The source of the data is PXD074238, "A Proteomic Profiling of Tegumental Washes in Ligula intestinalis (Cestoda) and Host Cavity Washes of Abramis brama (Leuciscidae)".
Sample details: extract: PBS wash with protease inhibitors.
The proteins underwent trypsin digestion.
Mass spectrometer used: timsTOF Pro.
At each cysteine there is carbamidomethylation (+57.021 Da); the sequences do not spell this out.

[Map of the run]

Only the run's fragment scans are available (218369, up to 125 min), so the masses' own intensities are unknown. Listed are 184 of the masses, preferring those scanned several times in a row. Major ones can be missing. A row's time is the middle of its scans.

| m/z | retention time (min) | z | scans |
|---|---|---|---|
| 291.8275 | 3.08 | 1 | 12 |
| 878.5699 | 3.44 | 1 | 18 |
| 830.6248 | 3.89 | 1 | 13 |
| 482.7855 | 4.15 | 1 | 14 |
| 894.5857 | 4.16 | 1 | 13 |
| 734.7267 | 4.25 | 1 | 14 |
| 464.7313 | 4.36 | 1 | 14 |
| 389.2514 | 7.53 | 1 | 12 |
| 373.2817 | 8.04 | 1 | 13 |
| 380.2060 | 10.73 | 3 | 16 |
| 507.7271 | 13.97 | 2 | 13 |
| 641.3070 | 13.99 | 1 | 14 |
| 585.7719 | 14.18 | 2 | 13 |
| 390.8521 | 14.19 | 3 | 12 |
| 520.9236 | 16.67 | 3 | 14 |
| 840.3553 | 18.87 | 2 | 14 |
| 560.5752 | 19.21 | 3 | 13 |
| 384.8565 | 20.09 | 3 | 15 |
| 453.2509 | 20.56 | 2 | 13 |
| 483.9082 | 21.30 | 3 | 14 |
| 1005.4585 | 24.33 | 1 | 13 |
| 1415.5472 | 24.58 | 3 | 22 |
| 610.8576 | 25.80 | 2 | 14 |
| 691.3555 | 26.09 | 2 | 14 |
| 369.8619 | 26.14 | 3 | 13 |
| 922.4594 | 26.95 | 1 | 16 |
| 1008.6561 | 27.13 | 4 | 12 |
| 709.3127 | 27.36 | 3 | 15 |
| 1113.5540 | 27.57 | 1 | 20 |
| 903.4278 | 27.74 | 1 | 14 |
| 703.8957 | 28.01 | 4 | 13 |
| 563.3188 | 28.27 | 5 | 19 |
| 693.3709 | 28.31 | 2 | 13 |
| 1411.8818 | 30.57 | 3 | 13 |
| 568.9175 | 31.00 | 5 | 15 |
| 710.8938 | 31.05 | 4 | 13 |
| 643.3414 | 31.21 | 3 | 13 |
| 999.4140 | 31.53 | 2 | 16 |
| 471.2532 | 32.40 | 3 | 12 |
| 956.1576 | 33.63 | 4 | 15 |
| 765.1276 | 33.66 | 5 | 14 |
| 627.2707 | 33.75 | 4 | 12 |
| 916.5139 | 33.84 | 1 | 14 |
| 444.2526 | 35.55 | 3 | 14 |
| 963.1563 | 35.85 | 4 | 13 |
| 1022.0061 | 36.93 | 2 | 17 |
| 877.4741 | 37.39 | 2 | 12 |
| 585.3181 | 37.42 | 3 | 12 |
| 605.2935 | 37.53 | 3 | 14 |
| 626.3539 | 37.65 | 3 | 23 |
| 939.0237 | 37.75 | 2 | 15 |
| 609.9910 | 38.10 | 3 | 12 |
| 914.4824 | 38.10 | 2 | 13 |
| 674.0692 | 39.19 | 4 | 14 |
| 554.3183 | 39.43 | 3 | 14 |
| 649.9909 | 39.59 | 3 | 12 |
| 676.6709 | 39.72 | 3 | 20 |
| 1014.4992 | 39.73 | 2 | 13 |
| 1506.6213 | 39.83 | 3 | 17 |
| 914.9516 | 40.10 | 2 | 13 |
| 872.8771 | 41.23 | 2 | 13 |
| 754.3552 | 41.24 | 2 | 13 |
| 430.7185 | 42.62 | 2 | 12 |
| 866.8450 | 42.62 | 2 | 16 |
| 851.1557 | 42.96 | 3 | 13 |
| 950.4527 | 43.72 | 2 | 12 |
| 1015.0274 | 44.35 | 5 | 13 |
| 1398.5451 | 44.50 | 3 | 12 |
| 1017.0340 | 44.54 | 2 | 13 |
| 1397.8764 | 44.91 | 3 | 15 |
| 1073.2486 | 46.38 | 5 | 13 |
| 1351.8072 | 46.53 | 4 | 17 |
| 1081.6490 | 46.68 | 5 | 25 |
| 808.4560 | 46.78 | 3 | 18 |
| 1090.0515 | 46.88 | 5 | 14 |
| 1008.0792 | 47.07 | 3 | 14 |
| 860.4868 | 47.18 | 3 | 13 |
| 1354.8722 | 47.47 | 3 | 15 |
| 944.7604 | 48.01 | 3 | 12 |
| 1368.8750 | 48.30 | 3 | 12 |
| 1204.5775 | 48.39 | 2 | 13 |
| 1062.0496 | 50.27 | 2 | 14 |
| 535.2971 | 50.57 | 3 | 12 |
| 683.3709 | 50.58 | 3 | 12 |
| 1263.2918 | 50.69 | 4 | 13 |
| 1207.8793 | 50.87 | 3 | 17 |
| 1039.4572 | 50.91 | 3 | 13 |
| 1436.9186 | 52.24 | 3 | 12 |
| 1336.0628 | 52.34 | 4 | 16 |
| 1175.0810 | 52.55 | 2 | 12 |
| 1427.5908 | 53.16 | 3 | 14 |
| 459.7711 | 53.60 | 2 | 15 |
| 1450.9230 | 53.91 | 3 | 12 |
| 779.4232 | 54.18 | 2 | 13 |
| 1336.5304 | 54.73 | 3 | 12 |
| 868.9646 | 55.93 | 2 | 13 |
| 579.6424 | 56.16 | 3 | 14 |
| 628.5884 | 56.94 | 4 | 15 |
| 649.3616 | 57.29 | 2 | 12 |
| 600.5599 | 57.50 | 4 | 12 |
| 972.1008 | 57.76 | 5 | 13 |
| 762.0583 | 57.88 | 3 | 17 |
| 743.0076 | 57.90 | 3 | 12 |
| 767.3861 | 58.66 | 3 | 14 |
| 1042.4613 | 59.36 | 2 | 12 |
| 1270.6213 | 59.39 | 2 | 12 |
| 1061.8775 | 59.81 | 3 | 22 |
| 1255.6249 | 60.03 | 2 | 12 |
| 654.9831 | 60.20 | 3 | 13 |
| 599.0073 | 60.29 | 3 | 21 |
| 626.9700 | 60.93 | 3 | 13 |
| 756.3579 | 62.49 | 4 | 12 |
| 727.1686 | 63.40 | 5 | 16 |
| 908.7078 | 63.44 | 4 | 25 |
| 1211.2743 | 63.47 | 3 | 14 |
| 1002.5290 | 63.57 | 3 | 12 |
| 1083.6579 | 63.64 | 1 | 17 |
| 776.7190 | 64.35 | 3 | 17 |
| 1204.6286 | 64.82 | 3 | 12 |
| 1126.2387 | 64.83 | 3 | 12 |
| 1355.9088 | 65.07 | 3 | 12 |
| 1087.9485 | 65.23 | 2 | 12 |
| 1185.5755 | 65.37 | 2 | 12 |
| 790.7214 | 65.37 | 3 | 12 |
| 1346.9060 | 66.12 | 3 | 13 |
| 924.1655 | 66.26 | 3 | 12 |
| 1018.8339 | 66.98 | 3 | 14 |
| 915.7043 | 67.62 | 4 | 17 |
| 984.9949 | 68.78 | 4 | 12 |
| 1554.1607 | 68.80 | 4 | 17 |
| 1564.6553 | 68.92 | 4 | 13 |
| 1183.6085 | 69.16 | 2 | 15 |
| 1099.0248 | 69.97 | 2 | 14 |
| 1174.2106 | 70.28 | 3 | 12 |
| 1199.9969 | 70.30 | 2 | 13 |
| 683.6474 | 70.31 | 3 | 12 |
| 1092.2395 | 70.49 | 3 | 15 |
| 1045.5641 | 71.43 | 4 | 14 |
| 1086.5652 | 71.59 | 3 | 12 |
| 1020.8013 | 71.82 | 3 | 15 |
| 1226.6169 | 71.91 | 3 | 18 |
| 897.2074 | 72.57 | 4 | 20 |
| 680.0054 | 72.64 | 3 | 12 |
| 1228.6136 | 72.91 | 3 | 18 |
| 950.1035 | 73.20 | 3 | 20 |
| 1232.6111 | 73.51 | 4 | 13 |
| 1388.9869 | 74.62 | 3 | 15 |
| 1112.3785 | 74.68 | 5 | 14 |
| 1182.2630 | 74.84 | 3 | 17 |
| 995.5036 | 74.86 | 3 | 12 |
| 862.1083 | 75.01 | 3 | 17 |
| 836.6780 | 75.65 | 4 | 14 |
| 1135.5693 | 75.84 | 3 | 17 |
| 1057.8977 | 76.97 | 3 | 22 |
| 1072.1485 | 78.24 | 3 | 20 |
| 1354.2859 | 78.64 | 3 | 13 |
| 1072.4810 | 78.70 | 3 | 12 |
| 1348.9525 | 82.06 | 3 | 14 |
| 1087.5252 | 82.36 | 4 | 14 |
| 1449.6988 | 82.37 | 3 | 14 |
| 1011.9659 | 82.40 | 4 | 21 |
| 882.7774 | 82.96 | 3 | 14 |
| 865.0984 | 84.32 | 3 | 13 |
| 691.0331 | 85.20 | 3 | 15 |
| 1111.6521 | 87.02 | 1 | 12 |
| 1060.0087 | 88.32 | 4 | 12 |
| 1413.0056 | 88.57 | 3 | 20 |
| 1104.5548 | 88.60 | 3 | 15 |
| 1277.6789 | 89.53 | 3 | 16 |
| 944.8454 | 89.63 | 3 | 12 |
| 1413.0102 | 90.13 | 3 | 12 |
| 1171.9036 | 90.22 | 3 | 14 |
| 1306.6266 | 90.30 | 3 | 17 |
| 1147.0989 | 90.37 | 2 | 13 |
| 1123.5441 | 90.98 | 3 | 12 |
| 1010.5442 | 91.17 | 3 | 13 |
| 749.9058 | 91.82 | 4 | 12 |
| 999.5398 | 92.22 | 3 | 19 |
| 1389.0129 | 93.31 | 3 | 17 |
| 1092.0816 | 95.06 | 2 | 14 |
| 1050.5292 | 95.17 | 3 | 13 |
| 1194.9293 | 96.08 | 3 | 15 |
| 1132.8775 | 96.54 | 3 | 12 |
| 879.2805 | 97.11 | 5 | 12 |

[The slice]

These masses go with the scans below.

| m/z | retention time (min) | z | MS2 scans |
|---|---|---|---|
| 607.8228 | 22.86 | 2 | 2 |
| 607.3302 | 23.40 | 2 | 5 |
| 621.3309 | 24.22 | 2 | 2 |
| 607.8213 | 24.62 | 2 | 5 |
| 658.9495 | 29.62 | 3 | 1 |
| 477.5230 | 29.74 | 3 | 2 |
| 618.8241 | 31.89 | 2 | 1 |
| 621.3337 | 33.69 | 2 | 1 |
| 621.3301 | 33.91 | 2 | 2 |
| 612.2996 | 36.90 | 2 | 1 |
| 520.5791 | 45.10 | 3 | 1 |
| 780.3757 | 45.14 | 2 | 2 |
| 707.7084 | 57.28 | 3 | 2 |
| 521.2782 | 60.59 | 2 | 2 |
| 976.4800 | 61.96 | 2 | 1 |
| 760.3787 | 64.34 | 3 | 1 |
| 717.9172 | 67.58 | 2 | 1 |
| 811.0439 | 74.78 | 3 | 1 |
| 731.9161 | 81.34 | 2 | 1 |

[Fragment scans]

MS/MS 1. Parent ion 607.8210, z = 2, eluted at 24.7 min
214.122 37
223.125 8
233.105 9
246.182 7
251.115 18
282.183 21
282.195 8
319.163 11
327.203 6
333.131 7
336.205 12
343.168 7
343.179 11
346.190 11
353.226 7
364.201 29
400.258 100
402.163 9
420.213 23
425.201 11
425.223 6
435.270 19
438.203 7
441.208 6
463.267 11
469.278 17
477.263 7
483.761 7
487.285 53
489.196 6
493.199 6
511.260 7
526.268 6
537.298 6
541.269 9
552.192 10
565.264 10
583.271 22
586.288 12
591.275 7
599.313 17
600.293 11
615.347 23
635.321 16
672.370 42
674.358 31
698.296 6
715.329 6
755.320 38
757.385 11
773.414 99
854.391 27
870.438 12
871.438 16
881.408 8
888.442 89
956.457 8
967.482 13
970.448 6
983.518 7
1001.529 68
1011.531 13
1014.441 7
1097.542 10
Fragment matches:
ion	m/z
b2+	214.122
y2+	246.182
b3+	327.203
y4+	400.258
internal-N[Deamidated]TGQ	402.163
b4-NH3+	425.201
y5-H2O+	469.278
y5+	487.285
b6-NH3+	583.271
precursor-NH3++	599.313
b6+	600.293
y6+	615.347
y7+	672.370
y8+	773.414
y9-H2O+	870.438
y9+	888.442
y10-H2O+	983.518
y10+	1001.529
Match: VNLN[Deamidated]TGQSPGVK, 99%

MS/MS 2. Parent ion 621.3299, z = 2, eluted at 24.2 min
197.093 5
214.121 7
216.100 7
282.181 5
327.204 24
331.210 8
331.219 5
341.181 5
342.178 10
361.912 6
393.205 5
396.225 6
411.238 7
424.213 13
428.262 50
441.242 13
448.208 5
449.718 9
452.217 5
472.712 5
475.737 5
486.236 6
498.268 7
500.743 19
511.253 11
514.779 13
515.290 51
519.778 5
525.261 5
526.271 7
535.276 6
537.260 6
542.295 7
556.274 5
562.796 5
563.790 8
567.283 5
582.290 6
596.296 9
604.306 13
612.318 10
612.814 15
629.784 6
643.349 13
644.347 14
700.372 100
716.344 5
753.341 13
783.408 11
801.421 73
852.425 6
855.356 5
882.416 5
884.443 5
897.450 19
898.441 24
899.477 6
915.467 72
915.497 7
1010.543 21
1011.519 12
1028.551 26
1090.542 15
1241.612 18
Fragment matches: none
Match: no confident match

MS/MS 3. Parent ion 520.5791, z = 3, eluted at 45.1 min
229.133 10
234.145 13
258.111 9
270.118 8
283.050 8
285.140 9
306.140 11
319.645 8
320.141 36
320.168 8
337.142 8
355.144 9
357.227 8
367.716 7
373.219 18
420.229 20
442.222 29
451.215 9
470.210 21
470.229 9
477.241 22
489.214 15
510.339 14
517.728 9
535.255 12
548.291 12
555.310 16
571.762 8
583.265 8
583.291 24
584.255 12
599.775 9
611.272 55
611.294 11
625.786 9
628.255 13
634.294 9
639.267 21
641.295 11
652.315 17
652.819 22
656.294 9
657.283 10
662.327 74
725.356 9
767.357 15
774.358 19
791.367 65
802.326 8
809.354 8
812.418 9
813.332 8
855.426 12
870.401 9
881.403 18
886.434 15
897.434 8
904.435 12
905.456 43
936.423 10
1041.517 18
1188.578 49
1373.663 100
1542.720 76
Fragment matches:
ion	m/z
y2+	234.145
b5-H2O++	319.645
b5-NH3++	320.141
b3-NH3+	355.144
y3+	420.229
y4+	477.241
y5+	548.291
b5-NH3+	639.267
b5+	656.294
y6+	662.327
y7+	791.367
b7-NH3+	881.403
y8-H2O+	886.434
y9+	1041.517
y10+	1188.578
y12+	1373.663
Match: WANFHLENAGWSK, 99%

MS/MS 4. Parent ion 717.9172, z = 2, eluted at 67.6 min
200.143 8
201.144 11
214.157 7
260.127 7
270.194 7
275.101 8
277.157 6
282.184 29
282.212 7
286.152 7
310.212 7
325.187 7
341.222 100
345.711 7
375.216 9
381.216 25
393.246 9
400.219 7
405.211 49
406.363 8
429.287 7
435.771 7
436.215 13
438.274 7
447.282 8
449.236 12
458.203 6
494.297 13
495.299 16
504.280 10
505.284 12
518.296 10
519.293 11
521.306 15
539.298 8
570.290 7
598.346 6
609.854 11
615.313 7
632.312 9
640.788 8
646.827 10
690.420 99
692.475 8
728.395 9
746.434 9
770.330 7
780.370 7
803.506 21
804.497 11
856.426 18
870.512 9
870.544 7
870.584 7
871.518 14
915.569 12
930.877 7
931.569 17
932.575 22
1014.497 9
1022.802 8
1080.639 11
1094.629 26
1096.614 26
Fragment matches:
ion	m/z
a2+	200.143
internal-LPV	310.212
b3+	341.222
y6++	345.711
y3+	381.216
y7-H2O++	393.246
internal-IYQ	405.211
internal-QLPV	438.274
y4+	494.297
b4+	504.280
internal-LIYQ	518.296
y9-NH3++	539.298
b5-NH3+	615.313
y6+	690.420
b6-NH3+	728.395
y7+	803.506
y8+	931.569
y9+	1094.629
Match: NLIYQLPVIFSK, 99%

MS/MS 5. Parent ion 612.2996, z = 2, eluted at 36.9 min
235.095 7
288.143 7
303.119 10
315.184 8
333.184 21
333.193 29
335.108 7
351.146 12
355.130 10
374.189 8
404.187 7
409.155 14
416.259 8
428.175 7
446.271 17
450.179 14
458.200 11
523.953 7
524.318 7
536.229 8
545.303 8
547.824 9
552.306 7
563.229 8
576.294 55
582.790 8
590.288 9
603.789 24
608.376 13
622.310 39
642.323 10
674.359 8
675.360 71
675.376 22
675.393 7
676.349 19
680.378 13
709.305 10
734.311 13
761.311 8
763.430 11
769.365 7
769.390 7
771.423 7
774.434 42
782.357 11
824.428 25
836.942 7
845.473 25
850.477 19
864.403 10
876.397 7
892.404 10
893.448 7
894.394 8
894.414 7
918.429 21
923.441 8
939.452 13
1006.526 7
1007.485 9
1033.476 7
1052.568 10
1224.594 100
Fragment matches:
ion	m/z
a3+	351.146
y3+	416.259
b4+	450.179
y4+	576.294
precursor-NH3++	603.789
y5+	675.360
y6+	774.434
y7+	845.473
Match: FACAVVCIQR, 99%

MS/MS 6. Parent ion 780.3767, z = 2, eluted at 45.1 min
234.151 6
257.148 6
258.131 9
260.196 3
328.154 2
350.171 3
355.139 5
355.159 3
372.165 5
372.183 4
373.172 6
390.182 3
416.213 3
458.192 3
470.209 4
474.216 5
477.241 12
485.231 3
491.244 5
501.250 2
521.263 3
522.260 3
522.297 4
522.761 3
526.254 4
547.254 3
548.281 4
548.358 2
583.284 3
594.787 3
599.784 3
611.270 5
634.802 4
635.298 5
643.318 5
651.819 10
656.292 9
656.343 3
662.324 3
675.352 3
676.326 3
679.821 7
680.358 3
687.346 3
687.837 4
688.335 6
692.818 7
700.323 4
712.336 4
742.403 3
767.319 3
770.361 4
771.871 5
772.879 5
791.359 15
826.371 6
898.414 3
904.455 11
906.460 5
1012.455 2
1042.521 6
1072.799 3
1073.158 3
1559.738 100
Same neutral mass as scan 3, in a different charge state and at about the same time. The peaks in common include that scan's b5+, y4+, y5+, y6+ and y7+.
Fragment matches:
ion	m/z
b3-NH3+	355.139
b3+	372.165
internal-ANFH	470.209
y4+	477.241
y9++	521.263
y5+	548.281
y10++	594.787
y11++	651.819
b5+	656.292
y6+	662.324
y12++	687.346
precursor-NH3++	771.871
y7+	791.359
b7+	898.414
y8+	904.455
b8+	1012.455
precursor+	1559.738
Match: WANFHLENAGWSK, 99%

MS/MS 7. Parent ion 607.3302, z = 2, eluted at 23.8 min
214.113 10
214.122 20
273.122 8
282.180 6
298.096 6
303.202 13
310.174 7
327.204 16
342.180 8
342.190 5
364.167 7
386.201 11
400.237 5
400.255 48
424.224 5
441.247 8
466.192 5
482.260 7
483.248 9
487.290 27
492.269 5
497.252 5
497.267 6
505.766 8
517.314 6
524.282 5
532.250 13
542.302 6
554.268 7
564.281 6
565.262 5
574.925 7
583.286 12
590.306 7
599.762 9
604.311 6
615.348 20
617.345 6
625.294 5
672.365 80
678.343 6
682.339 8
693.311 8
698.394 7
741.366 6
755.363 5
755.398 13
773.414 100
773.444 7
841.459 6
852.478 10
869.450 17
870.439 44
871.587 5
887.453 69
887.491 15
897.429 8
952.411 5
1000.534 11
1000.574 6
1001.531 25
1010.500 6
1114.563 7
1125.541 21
Against scan 1, the neutral mass is about 0.98 Da lighter. Shared peaks include scan 1's b2+, b3+, y4+, y5+, y6+, y7+ and y8+. Shifted by that mass: scan 1's y9+ to 887.453, y10+ to 1000.534.
Fragment matches:
ion	m/z
b2+	214.122
internal-NTG	273.122
y3+	303.202
b3-NH3+	310.174
b3+	327.204
internal-NLN	342.180
internal-LNTG	386.201
y4+	400.255
b4-NH3+	424.224
b4+	441.247
y5+	487.290
y10-NH3++	492.269
b5-H2O+	524.282
b5+	542.302
y6+	615.348
y7+	672.365
y8-H2O+	755.398
y8+	773.414
y9-H2O+	869.450
y9-NH3+	870.439
y9+	887.453
y10+	1000.534
Match: VNLNTGQSPGVK, 99%

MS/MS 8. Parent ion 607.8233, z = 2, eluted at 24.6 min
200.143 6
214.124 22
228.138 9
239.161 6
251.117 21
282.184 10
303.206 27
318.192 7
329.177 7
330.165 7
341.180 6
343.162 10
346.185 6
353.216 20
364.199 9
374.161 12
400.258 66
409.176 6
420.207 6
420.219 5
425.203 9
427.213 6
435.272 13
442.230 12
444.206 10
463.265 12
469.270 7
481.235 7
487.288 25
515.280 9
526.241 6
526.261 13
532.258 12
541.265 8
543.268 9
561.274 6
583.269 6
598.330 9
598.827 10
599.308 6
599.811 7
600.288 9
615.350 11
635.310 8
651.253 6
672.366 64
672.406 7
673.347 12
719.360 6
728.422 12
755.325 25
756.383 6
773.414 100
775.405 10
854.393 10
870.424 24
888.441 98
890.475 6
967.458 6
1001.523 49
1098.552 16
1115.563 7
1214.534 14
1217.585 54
The same precursor as scan 1 and at about the same time. Recurring here: that scan's b6+, y4+, y5+, y6+, y7+, y8+, y9+ and y10+.
Fragment matches:
ion	m/z
y3+	303.206
internal-LN[Deamidated]T	330.165
internal-SPGV	341.180
internal-NLN[Deamidated]	343.162
y4+	400.258
b4-NH3+	425.203
b4+	442.230
internal-NLN[Deamidated]T	444.206
y5-H2O+	469.270
y5+	487.288
a5+	515.280
b5-NH3+	526.241
b5+	543.268
b6-NH3+	583.269
y6-NH3+	598.330
precursor-H2O++	598.827
precursor-NH3++	599.308
precursor-NH3++ 13C	599.811
b6+	600.288
y6+	615.350
y7+	672.366
y8-NH3+	756.383
y8+	773.414
y9-H2O+	870.424
y9+	888.441
y10+	1001.523
y11-NH3+	1098.552
y11+	1115.563
Match: VNLN[Deamidated]TGQSPGVK, 99%

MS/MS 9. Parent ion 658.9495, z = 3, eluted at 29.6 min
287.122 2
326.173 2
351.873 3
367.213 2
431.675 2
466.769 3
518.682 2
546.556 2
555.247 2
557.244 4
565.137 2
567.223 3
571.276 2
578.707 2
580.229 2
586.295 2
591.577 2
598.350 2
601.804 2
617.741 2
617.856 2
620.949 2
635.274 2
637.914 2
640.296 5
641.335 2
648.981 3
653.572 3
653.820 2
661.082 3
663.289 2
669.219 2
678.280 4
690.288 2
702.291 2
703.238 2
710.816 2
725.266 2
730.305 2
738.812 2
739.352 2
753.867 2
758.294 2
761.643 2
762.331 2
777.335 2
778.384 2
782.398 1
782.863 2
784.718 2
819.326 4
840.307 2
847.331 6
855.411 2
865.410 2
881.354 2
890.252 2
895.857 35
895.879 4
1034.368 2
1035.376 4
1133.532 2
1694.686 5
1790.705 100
Fragment matches: none
Match: no confident match

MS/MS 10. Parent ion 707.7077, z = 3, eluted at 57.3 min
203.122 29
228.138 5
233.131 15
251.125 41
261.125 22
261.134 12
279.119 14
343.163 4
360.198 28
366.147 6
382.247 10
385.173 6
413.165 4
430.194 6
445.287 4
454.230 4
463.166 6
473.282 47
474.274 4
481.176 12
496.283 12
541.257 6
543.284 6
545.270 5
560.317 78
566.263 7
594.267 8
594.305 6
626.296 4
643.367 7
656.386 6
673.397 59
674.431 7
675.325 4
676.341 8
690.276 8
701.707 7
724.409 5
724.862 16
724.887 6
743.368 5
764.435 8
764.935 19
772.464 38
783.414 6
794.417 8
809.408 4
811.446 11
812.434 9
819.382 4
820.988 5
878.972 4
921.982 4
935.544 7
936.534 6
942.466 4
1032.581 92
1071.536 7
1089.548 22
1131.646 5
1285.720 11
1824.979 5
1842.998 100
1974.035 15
Fragment matches:
ion	m/z
a2+	251.125
b2+	279.119
y3+	360.198
b3+	366.147
y4+	473.282
y5-NH3+	543.284
b10++	545.270
y5+	560.317
y6+	673.397
b12++	675.325
precursor-H2O+++	701.707
b13++	724.862
y7+	772.464
y9+	1032.581
b10-H2O+	1071.536
b10+	1089.548
y17-H2O+	1824.979
y17+	1842.998
y18+	1974.035
Match: FMSE[Methyl]LNKPGAPYVLSLANR, 60%; alternatively FMSELNK[Methyl]PGAPYVLSLANR, 20%
Localization is not certain.

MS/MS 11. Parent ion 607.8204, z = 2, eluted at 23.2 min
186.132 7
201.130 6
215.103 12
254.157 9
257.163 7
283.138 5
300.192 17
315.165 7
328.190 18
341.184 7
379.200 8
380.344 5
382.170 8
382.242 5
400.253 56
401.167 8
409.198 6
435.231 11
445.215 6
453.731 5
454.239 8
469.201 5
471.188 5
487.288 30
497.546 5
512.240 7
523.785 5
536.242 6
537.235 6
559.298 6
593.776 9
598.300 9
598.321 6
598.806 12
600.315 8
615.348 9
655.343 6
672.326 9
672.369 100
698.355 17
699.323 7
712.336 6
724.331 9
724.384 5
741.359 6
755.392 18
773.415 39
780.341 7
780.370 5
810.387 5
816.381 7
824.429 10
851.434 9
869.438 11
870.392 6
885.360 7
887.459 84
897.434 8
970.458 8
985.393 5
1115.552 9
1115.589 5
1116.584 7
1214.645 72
The same precursor as scan 1. A modification may sit on another residue here, which would move the fragments between the two sites. Shared peaks include that scan's y4+, y5+, y6+, y7+ and y8+.
Fragment matches:
ion	m/z
b2+	215.103
a3+	300.192
b3+	328.190
internal-SPGV	341.184
y4+	400.253
y9-H2O++	435.231
y5+	487.288
y6-NH3+	598.321
y6+	615.348
y7-NH3+	655.343
y7+	672.369
y8+	773.415
y9-H2O+	869.438
y9+	887.459
precursor+	1214.645
Match: VN[Deamidated]LNTGQSPGVK, 98%

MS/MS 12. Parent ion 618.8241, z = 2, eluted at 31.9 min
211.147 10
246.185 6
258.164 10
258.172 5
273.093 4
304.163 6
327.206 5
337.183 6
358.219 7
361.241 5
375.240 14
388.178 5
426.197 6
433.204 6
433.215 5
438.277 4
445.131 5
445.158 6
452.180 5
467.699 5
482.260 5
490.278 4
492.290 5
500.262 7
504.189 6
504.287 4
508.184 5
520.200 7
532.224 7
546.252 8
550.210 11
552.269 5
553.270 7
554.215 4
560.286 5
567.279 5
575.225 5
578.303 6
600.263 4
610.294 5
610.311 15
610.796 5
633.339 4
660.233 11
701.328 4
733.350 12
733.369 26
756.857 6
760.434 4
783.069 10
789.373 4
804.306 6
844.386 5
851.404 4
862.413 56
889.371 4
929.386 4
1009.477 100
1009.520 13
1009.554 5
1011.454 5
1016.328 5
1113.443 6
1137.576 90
Fragment matches:
ion	m/z
b2-NH3+	211.147
b3+	375.240
y4+	490.278
b4+	504.287
y9-H2O++	560.286
precursor-NH3++	610.311
y6+	733.369
y7+	862.413
y8+	1009.477
y9+	1137.576
Match: VKFENEMAIR, 98%

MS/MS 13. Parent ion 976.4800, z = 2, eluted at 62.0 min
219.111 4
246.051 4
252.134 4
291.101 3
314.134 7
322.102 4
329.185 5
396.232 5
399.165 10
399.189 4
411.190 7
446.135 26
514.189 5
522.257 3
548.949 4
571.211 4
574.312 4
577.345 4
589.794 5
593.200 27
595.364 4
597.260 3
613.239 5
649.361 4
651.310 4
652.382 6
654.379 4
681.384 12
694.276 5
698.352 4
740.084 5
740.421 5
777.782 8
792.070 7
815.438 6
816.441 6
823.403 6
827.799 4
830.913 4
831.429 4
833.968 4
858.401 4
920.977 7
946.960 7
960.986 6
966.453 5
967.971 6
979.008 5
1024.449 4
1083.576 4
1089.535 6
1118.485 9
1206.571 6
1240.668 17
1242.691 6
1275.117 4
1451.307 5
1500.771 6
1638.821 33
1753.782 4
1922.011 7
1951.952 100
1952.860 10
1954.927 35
Fragment matches:
ion	m/z
b3+	314.134
b4+	411.190
y5-H2O+	577.345
y5+	595.364
b5+	597.260
y6+	652.382
b6-H2O+	694.276
y7+	815.438
y7+ 13C	816.441
precursor-NH3++	967.971
b9+	1024.449
y11+	1240.668
y14+	1638.821
precursor+	1951.952
Match: [Formyl]-IGDPWDPNTLYGPLHTK, 85%

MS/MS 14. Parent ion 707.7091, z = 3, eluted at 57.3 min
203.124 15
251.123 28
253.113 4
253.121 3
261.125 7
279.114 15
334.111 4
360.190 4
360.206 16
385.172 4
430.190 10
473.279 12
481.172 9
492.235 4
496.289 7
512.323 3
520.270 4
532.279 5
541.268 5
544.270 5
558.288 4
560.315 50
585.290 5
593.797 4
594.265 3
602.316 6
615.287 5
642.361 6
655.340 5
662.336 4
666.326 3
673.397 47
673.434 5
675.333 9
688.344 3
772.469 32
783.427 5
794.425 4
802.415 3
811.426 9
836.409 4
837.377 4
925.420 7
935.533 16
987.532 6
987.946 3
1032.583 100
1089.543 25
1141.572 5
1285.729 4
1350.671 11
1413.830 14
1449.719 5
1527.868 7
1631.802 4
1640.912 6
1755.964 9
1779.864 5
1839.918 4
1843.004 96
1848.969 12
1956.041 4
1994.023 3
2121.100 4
Fragment matches:
ion	m/z
a2+	251.123
internal-PY	261.125
b2+	279.114
internal-PYV	360.190
y3+	360.206
y4+	473.279
y5+	560.315
b11-NH3++	585.290
b11++	593.797
b12-H2O++	666.326
y6+	673.397
b12++	675.333
y7+	772.469
y8+	935.533
y18++	987.532
y9+	1032.583
b10+	1089.543
b15-NH3+	1631.802
y16+	1755.964
y17+	1843.004
y18-H2O+	1956.041
Match: FMSE[Methyl]LNKPGAPYVLSLANR, 60%; alternatively FMSELNK[Methyl]PGAPYVLSLANR, 20%
Localization is not certain.

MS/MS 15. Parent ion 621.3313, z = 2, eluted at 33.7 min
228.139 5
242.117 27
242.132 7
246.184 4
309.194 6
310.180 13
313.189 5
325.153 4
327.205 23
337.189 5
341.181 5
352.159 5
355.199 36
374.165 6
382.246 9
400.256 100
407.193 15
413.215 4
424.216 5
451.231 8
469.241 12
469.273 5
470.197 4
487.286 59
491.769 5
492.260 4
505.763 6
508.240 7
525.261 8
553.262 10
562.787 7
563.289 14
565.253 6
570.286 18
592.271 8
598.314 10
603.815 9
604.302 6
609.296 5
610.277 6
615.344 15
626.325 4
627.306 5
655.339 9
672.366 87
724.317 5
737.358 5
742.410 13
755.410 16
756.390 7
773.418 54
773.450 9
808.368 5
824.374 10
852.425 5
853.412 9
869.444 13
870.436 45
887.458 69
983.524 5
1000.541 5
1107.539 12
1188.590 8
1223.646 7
Against scan 7, this peptide measures about 28.00 Da heavier. Shared peaks include scan 7's y4+, y5+, y6+, y7+, y8+, y9+ and y10+. Moved by the same mass: that scan's b2+ to 242.117, b3+ to 355.199, b4+ to 469.241.
Fragment matches:
ion	m/z
b2+	242.117
y2+	246.184
a3+	327.205
b3-H2O+	337.189
internal-SPGV	341.181
b3+	355.199
internal-TGQS	374.165
y4-H2O+	382.246
y4+	400.256
b4-H2O+	451.231
b4+	469.241
y5-H2O+	469.273
y5+	487.286
y10-H2O++	491.769
y10-NH3++	492.260
b5-NH3+	553.262
b5+	570.286
y6-NH3+	598.314
b6-H2O+	609.296
b6-NH3+	610.277
y6+	615.344
b6+	627.306
y7-NH3+	655.339
y7+	672.366
b7-H2O+	737.358
y8-H2O+	755.410
y8-NH3+	756.390
y8+	773.418
b8-H2O+	824.374
y9-H2O+	869.444
y9-NH3+	870.436
y9+	887.458
y10-NH3+	983.524
y10+	1000.541
Match: [Formyl]-VNLNTGQSPGVK, 90%

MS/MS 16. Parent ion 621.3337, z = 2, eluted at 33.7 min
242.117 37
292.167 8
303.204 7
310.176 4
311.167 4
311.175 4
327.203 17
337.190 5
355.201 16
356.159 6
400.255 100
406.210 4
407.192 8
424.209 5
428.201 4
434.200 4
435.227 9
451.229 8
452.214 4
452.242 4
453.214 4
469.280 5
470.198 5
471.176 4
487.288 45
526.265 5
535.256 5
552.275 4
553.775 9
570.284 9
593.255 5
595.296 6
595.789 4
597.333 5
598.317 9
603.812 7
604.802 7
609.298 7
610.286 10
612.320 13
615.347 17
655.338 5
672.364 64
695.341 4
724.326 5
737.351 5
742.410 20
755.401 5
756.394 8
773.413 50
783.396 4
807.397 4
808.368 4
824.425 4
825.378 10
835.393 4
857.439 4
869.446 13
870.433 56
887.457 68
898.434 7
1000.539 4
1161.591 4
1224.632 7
The same precursor as scan 15 and at about the same time. Shared peaks include that scan's b5+, y4+, y5+, y6+, y7+, y8+, y9+ and y10+.
Fragment matches:
ion	m/z
b2+	242.117
y3+	303.204
a3+	327.203
b3-H2O+	337.190
b3+	355.201
y4+	400.255
y9-H2O++	435.227
b4-H2O+	451.229
b4-NH3+	452.214
y5-H2O+	469.280
y5+	487.288
b5-H2O+	552.275
b5+	570.284
y6-H2O+	597.333
y6-NH3+	598.317
b6-H2O+	609.298
b6-NH3+	610.286
precursor-H2O++	612.320
y6+	615.347
y7-NH3+	655.338
y7+	672.364
b7-H2O+	737.351
y8-H2O+	755.401
y8-NH3+	756.394
y8+	773.413
b8-NH3+	825.378
y9-H2O+	869.446
y9-NH3+	870.433
y9+	887.457
y10+	1000.539
Match: [Formyl]-VNLNTGQSPGVK, 85%

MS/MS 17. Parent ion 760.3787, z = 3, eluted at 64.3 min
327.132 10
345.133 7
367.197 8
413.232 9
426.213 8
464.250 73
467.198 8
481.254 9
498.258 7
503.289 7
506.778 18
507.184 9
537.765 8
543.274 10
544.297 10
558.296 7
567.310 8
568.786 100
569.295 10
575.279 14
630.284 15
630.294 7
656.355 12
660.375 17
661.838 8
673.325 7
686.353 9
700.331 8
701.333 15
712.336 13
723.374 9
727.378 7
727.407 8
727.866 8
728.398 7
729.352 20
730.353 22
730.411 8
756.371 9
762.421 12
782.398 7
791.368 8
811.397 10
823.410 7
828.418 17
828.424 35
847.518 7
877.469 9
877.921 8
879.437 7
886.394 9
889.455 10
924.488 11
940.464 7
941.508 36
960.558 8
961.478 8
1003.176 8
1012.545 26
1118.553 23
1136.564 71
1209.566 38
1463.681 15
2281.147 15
Fragment matches:
ion	m/z
y3+	367.197
y4+	464.250
y10++	568.786
b5+	630.284
y6+	660.375
b6-NH3+	712.336
b6+	729.352
b7-NH3+	811.397
b7+	828.424
y16++	889.455
b8-NH3+	924.488
b8+	941.508
b9+	1012.545
y10-H2O+	1118.553
y10+	1136.564
Match: WVDTQVVLAMPYDTPVPGYK, 99%

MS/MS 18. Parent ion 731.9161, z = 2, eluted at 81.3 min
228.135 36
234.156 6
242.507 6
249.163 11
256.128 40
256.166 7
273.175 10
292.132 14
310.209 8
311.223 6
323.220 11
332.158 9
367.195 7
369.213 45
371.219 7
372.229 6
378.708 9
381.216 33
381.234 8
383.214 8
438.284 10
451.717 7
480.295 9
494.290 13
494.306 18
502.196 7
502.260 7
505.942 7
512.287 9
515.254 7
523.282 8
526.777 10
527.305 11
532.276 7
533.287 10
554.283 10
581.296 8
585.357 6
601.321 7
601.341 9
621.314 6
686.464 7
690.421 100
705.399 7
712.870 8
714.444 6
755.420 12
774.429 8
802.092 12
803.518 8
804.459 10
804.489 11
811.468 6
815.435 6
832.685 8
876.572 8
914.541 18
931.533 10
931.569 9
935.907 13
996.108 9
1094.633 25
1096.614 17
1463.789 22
Compared with scan 4, the neutral mass is about 28.00 Da heavier. Shared peaks include that scan's y3+, y4+, y6+, y7+, y8+ and y9+. Moved by the same mass: scan 4's b3+ to 369.213, b4+ to 532.276.
Fragment matches:
ion	m/z
a2+	228.135
b2+	256.128
internal-YQ	292.132
b3+	369.213
y3+	381.216
y4+	494.290
b4-NH3+	515.254
b4+	532.276
y6+	690.421
b6-H2O+	755.420
y7+	803.518
y8-NH3+	914.541
y8+	931.569
y9+	1094.633
Match: [Formyl]-NLIYQLPVIFSK, 85%

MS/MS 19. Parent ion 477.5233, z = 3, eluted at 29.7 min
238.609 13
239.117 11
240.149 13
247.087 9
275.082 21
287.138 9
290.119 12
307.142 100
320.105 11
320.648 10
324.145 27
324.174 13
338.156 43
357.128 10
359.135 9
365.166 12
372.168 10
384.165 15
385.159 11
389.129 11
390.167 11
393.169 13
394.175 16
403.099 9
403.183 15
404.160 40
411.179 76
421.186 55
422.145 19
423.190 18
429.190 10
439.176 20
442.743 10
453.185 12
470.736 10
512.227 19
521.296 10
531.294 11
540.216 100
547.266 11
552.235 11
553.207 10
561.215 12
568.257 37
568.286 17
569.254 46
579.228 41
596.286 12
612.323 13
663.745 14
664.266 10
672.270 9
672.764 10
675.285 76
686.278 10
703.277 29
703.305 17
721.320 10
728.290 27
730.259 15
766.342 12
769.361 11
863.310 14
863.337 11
Fragment matches:
ion	m/z
internal-NC-CO	247.087
internal-NC	275.082
y2-NH3+	290.119
y2+	307.142
internal-WH	324.145
b3-H2O+	393.169
y3-NH3+	404.160
b3+	411.179
y3+	421.186
internal-WHE	453.185
a4+	512.227
b4+	540.216
y4+	568.257
y8++	579.228
y9-NH3++	663.745
y9++	672.270
a5+	675.285
b5+	703.277
y5+	728.290
b6+	863.310
Match: SWHEYCFNCK, 99%

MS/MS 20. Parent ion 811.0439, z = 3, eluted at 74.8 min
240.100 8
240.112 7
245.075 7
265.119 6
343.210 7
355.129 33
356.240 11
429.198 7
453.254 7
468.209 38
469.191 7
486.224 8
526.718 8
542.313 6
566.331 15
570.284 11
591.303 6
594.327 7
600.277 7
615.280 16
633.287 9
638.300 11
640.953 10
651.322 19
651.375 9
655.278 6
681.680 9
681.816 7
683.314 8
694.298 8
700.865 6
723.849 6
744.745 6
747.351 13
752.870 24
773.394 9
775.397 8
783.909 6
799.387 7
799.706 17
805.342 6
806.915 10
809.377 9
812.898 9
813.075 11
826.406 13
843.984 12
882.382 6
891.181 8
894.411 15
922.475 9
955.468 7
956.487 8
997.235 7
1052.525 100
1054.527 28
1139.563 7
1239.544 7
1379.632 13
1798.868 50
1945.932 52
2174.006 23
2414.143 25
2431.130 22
Fragment matches:
ion	m/z
b2-H2O+	240.100
b3-H2O+	355.129
b4-H2O+	468.209
b4-NH3+	469.191
b4+	486.224
y10++	570.284
b5-H2O+	615.280
b5+	633.287
b10-NH3++	638.300
y5+	651.375
b11-NH3++	681.816
y13++	752.870
y14++	826.406
b15-NH3++	882.382
y8+	955.468
y9+	1052.525
y10+	1139.563
b11+	1379.632
y15+	1798.868
y16+	1945.932
y18+	2174.006
Match: EQDLFFFHDLSPGSCFFLPK, 90%

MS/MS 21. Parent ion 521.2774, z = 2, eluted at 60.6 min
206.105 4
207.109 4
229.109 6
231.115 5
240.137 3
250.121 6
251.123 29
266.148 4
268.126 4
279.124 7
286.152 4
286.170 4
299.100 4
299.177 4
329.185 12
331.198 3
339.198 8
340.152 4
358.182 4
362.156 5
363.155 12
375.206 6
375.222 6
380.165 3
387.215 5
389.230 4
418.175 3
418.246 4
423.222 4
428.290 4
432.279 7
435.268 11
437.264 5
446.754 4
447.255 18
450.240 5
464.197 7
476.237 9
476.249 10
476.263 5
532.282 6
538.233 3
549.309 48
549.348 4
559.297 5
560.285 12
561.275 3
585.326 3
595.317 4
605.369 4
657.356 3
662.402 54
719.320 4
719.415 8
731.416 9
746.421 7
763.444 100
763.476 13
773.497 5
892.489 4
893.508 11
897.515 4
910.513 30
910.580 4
Fragment matches:
ion	m/z
a2+	251.123
b3-H2O+	362.156
b3+	380.165
y3-NH3+	418.246
y3+	435.268
y7-H2O++	446.754
y7-NH3++	447.255
internal-FTIN	476.249
y4-NH3+	532.282
y4+	549.309
y5+	662.402
y6-NH3+	746.421
y6+	763.444
y7-H2O+	892.489
y7+	910.513
Match: MFTINFLR, 90%

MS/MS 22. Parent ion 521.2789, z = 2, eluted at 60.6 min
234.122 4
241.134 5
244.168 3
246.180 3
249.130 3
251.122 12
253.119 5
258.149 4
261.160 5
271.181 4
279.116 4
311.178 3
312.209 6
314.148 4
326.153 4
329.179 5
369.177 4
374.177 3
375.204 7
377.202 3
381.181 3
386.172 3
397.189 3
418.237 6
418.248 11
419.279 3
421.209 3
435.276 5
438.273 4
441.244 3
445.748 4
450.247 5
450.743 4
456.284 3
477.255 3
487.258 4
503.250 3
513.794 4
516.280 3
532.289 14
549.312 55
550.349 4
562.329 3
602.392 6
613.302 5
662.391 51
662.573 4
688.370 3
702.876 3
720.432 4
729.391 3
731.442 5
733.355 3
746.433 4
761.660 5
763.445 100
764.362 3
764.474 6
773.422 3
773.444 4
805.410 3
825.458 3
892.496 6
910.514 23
Same precursor as scan 21 and at about the same time. Recurring here: that scan's y3+, y4+, y5+, y6+ and y7+.
Fragment matches:
ion	m/z
a2+	251.122
internal-FL	261.160
b2+	279.116
internal-TIN	329.179
internal-INF	375.204
y3-NH3+	418.248
y3+	435.276
y4-NH3+	532.289
y4+	549.312
y5+	662.391
y6+	763.445
y7-H2O+	892.496
y7+	910.514
Match: MFTINFLR, 95%

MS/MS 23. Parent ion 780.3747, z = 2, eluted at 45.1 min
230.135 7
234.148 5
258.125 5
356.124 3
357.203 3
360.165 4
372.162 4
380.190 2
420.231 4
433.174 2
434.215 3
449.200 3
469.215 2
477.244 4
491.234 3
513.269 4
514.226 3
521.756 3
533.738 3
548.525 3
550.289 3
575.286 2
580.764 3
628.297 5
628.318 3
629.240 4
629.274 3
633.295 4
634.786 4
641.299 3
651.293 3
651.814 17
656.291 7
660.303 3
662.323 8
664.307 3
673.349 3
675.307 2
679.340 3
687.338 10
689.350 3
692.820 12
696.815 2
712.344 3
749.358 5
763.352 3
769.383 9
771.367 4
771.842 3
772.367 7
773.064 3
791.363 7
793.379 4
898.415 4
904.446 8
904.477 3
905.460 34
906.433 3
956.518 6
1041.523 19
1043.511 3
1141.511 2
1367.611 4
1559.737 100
Same precursor as scan 6 and at about the same time. The peaks in common include that scan's b5+, b7+, y4+, y6+, y7+, y8+, y11++ and y12++.
Fragment matches:
ion	m/z
y2+	234.148
b2+	258.125
b3+	372.162
internal-HLE	380.190
y3+	420.231
y4+	477.244
b9-NH3++	533.738
a5+	628.297
y11++	651.814
b5+	656.291
y6+	662.323
y12++	687.338
b6+	769.383
precursor-H2O++	771.367
y7+	791.363
b7+	898.415
y8+	904.446
y9+	1041.523
precursor+	1559.737
Match: WANFHLENAGWSK, 99%

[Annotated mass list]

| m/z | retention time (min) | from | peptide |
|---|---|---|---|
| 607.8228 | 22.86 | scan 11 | VN[Deamidated]LNTGQSPGVK |
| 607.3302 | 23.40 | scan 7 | VNLNTGQSPGVK |
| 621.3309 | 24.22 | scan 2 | unassigned |
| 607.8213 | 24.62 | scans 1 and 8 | VNLN[Deamidated]TGQSPGVK |
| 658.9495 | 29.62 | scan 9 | unassigned |
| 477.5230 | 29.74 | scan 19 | SWHEYCFNCK |
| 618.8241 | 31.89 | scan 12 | VKFENEMAIR |
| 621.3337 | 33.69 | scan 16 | [Formyl]-VNLNTGQSPGVK |
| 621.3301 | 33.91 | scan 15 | [Formyl]-VNLNTGQSPGVK |
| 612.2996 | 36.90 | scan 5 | FACAVVCIQR |
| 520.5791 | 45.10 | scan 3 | WANFHLENAGWSK |
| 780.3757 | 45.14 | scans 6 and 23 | WANFHLENAGWSK |
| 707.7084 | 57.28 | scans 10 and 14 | FMSE[Methyl]LNKPGAPYVLSLANR (site uncertain) |
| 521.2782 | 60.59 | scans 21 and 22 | MFTINFLR |
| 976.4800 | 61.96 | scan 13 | [Formyl]-IGDPWDPNTLYGPLHTK |
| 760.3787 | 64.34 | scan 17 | WVDTQVVLAMPYDTPVPGYK |
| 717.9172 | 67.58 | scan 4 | NLIYQLPVIFSK |
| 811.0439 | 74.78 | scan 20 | EQDLFFFHDLSPGSCFFLPK |
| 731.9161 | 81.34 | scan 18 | [Formyl]-NLIYQLPVIFSK |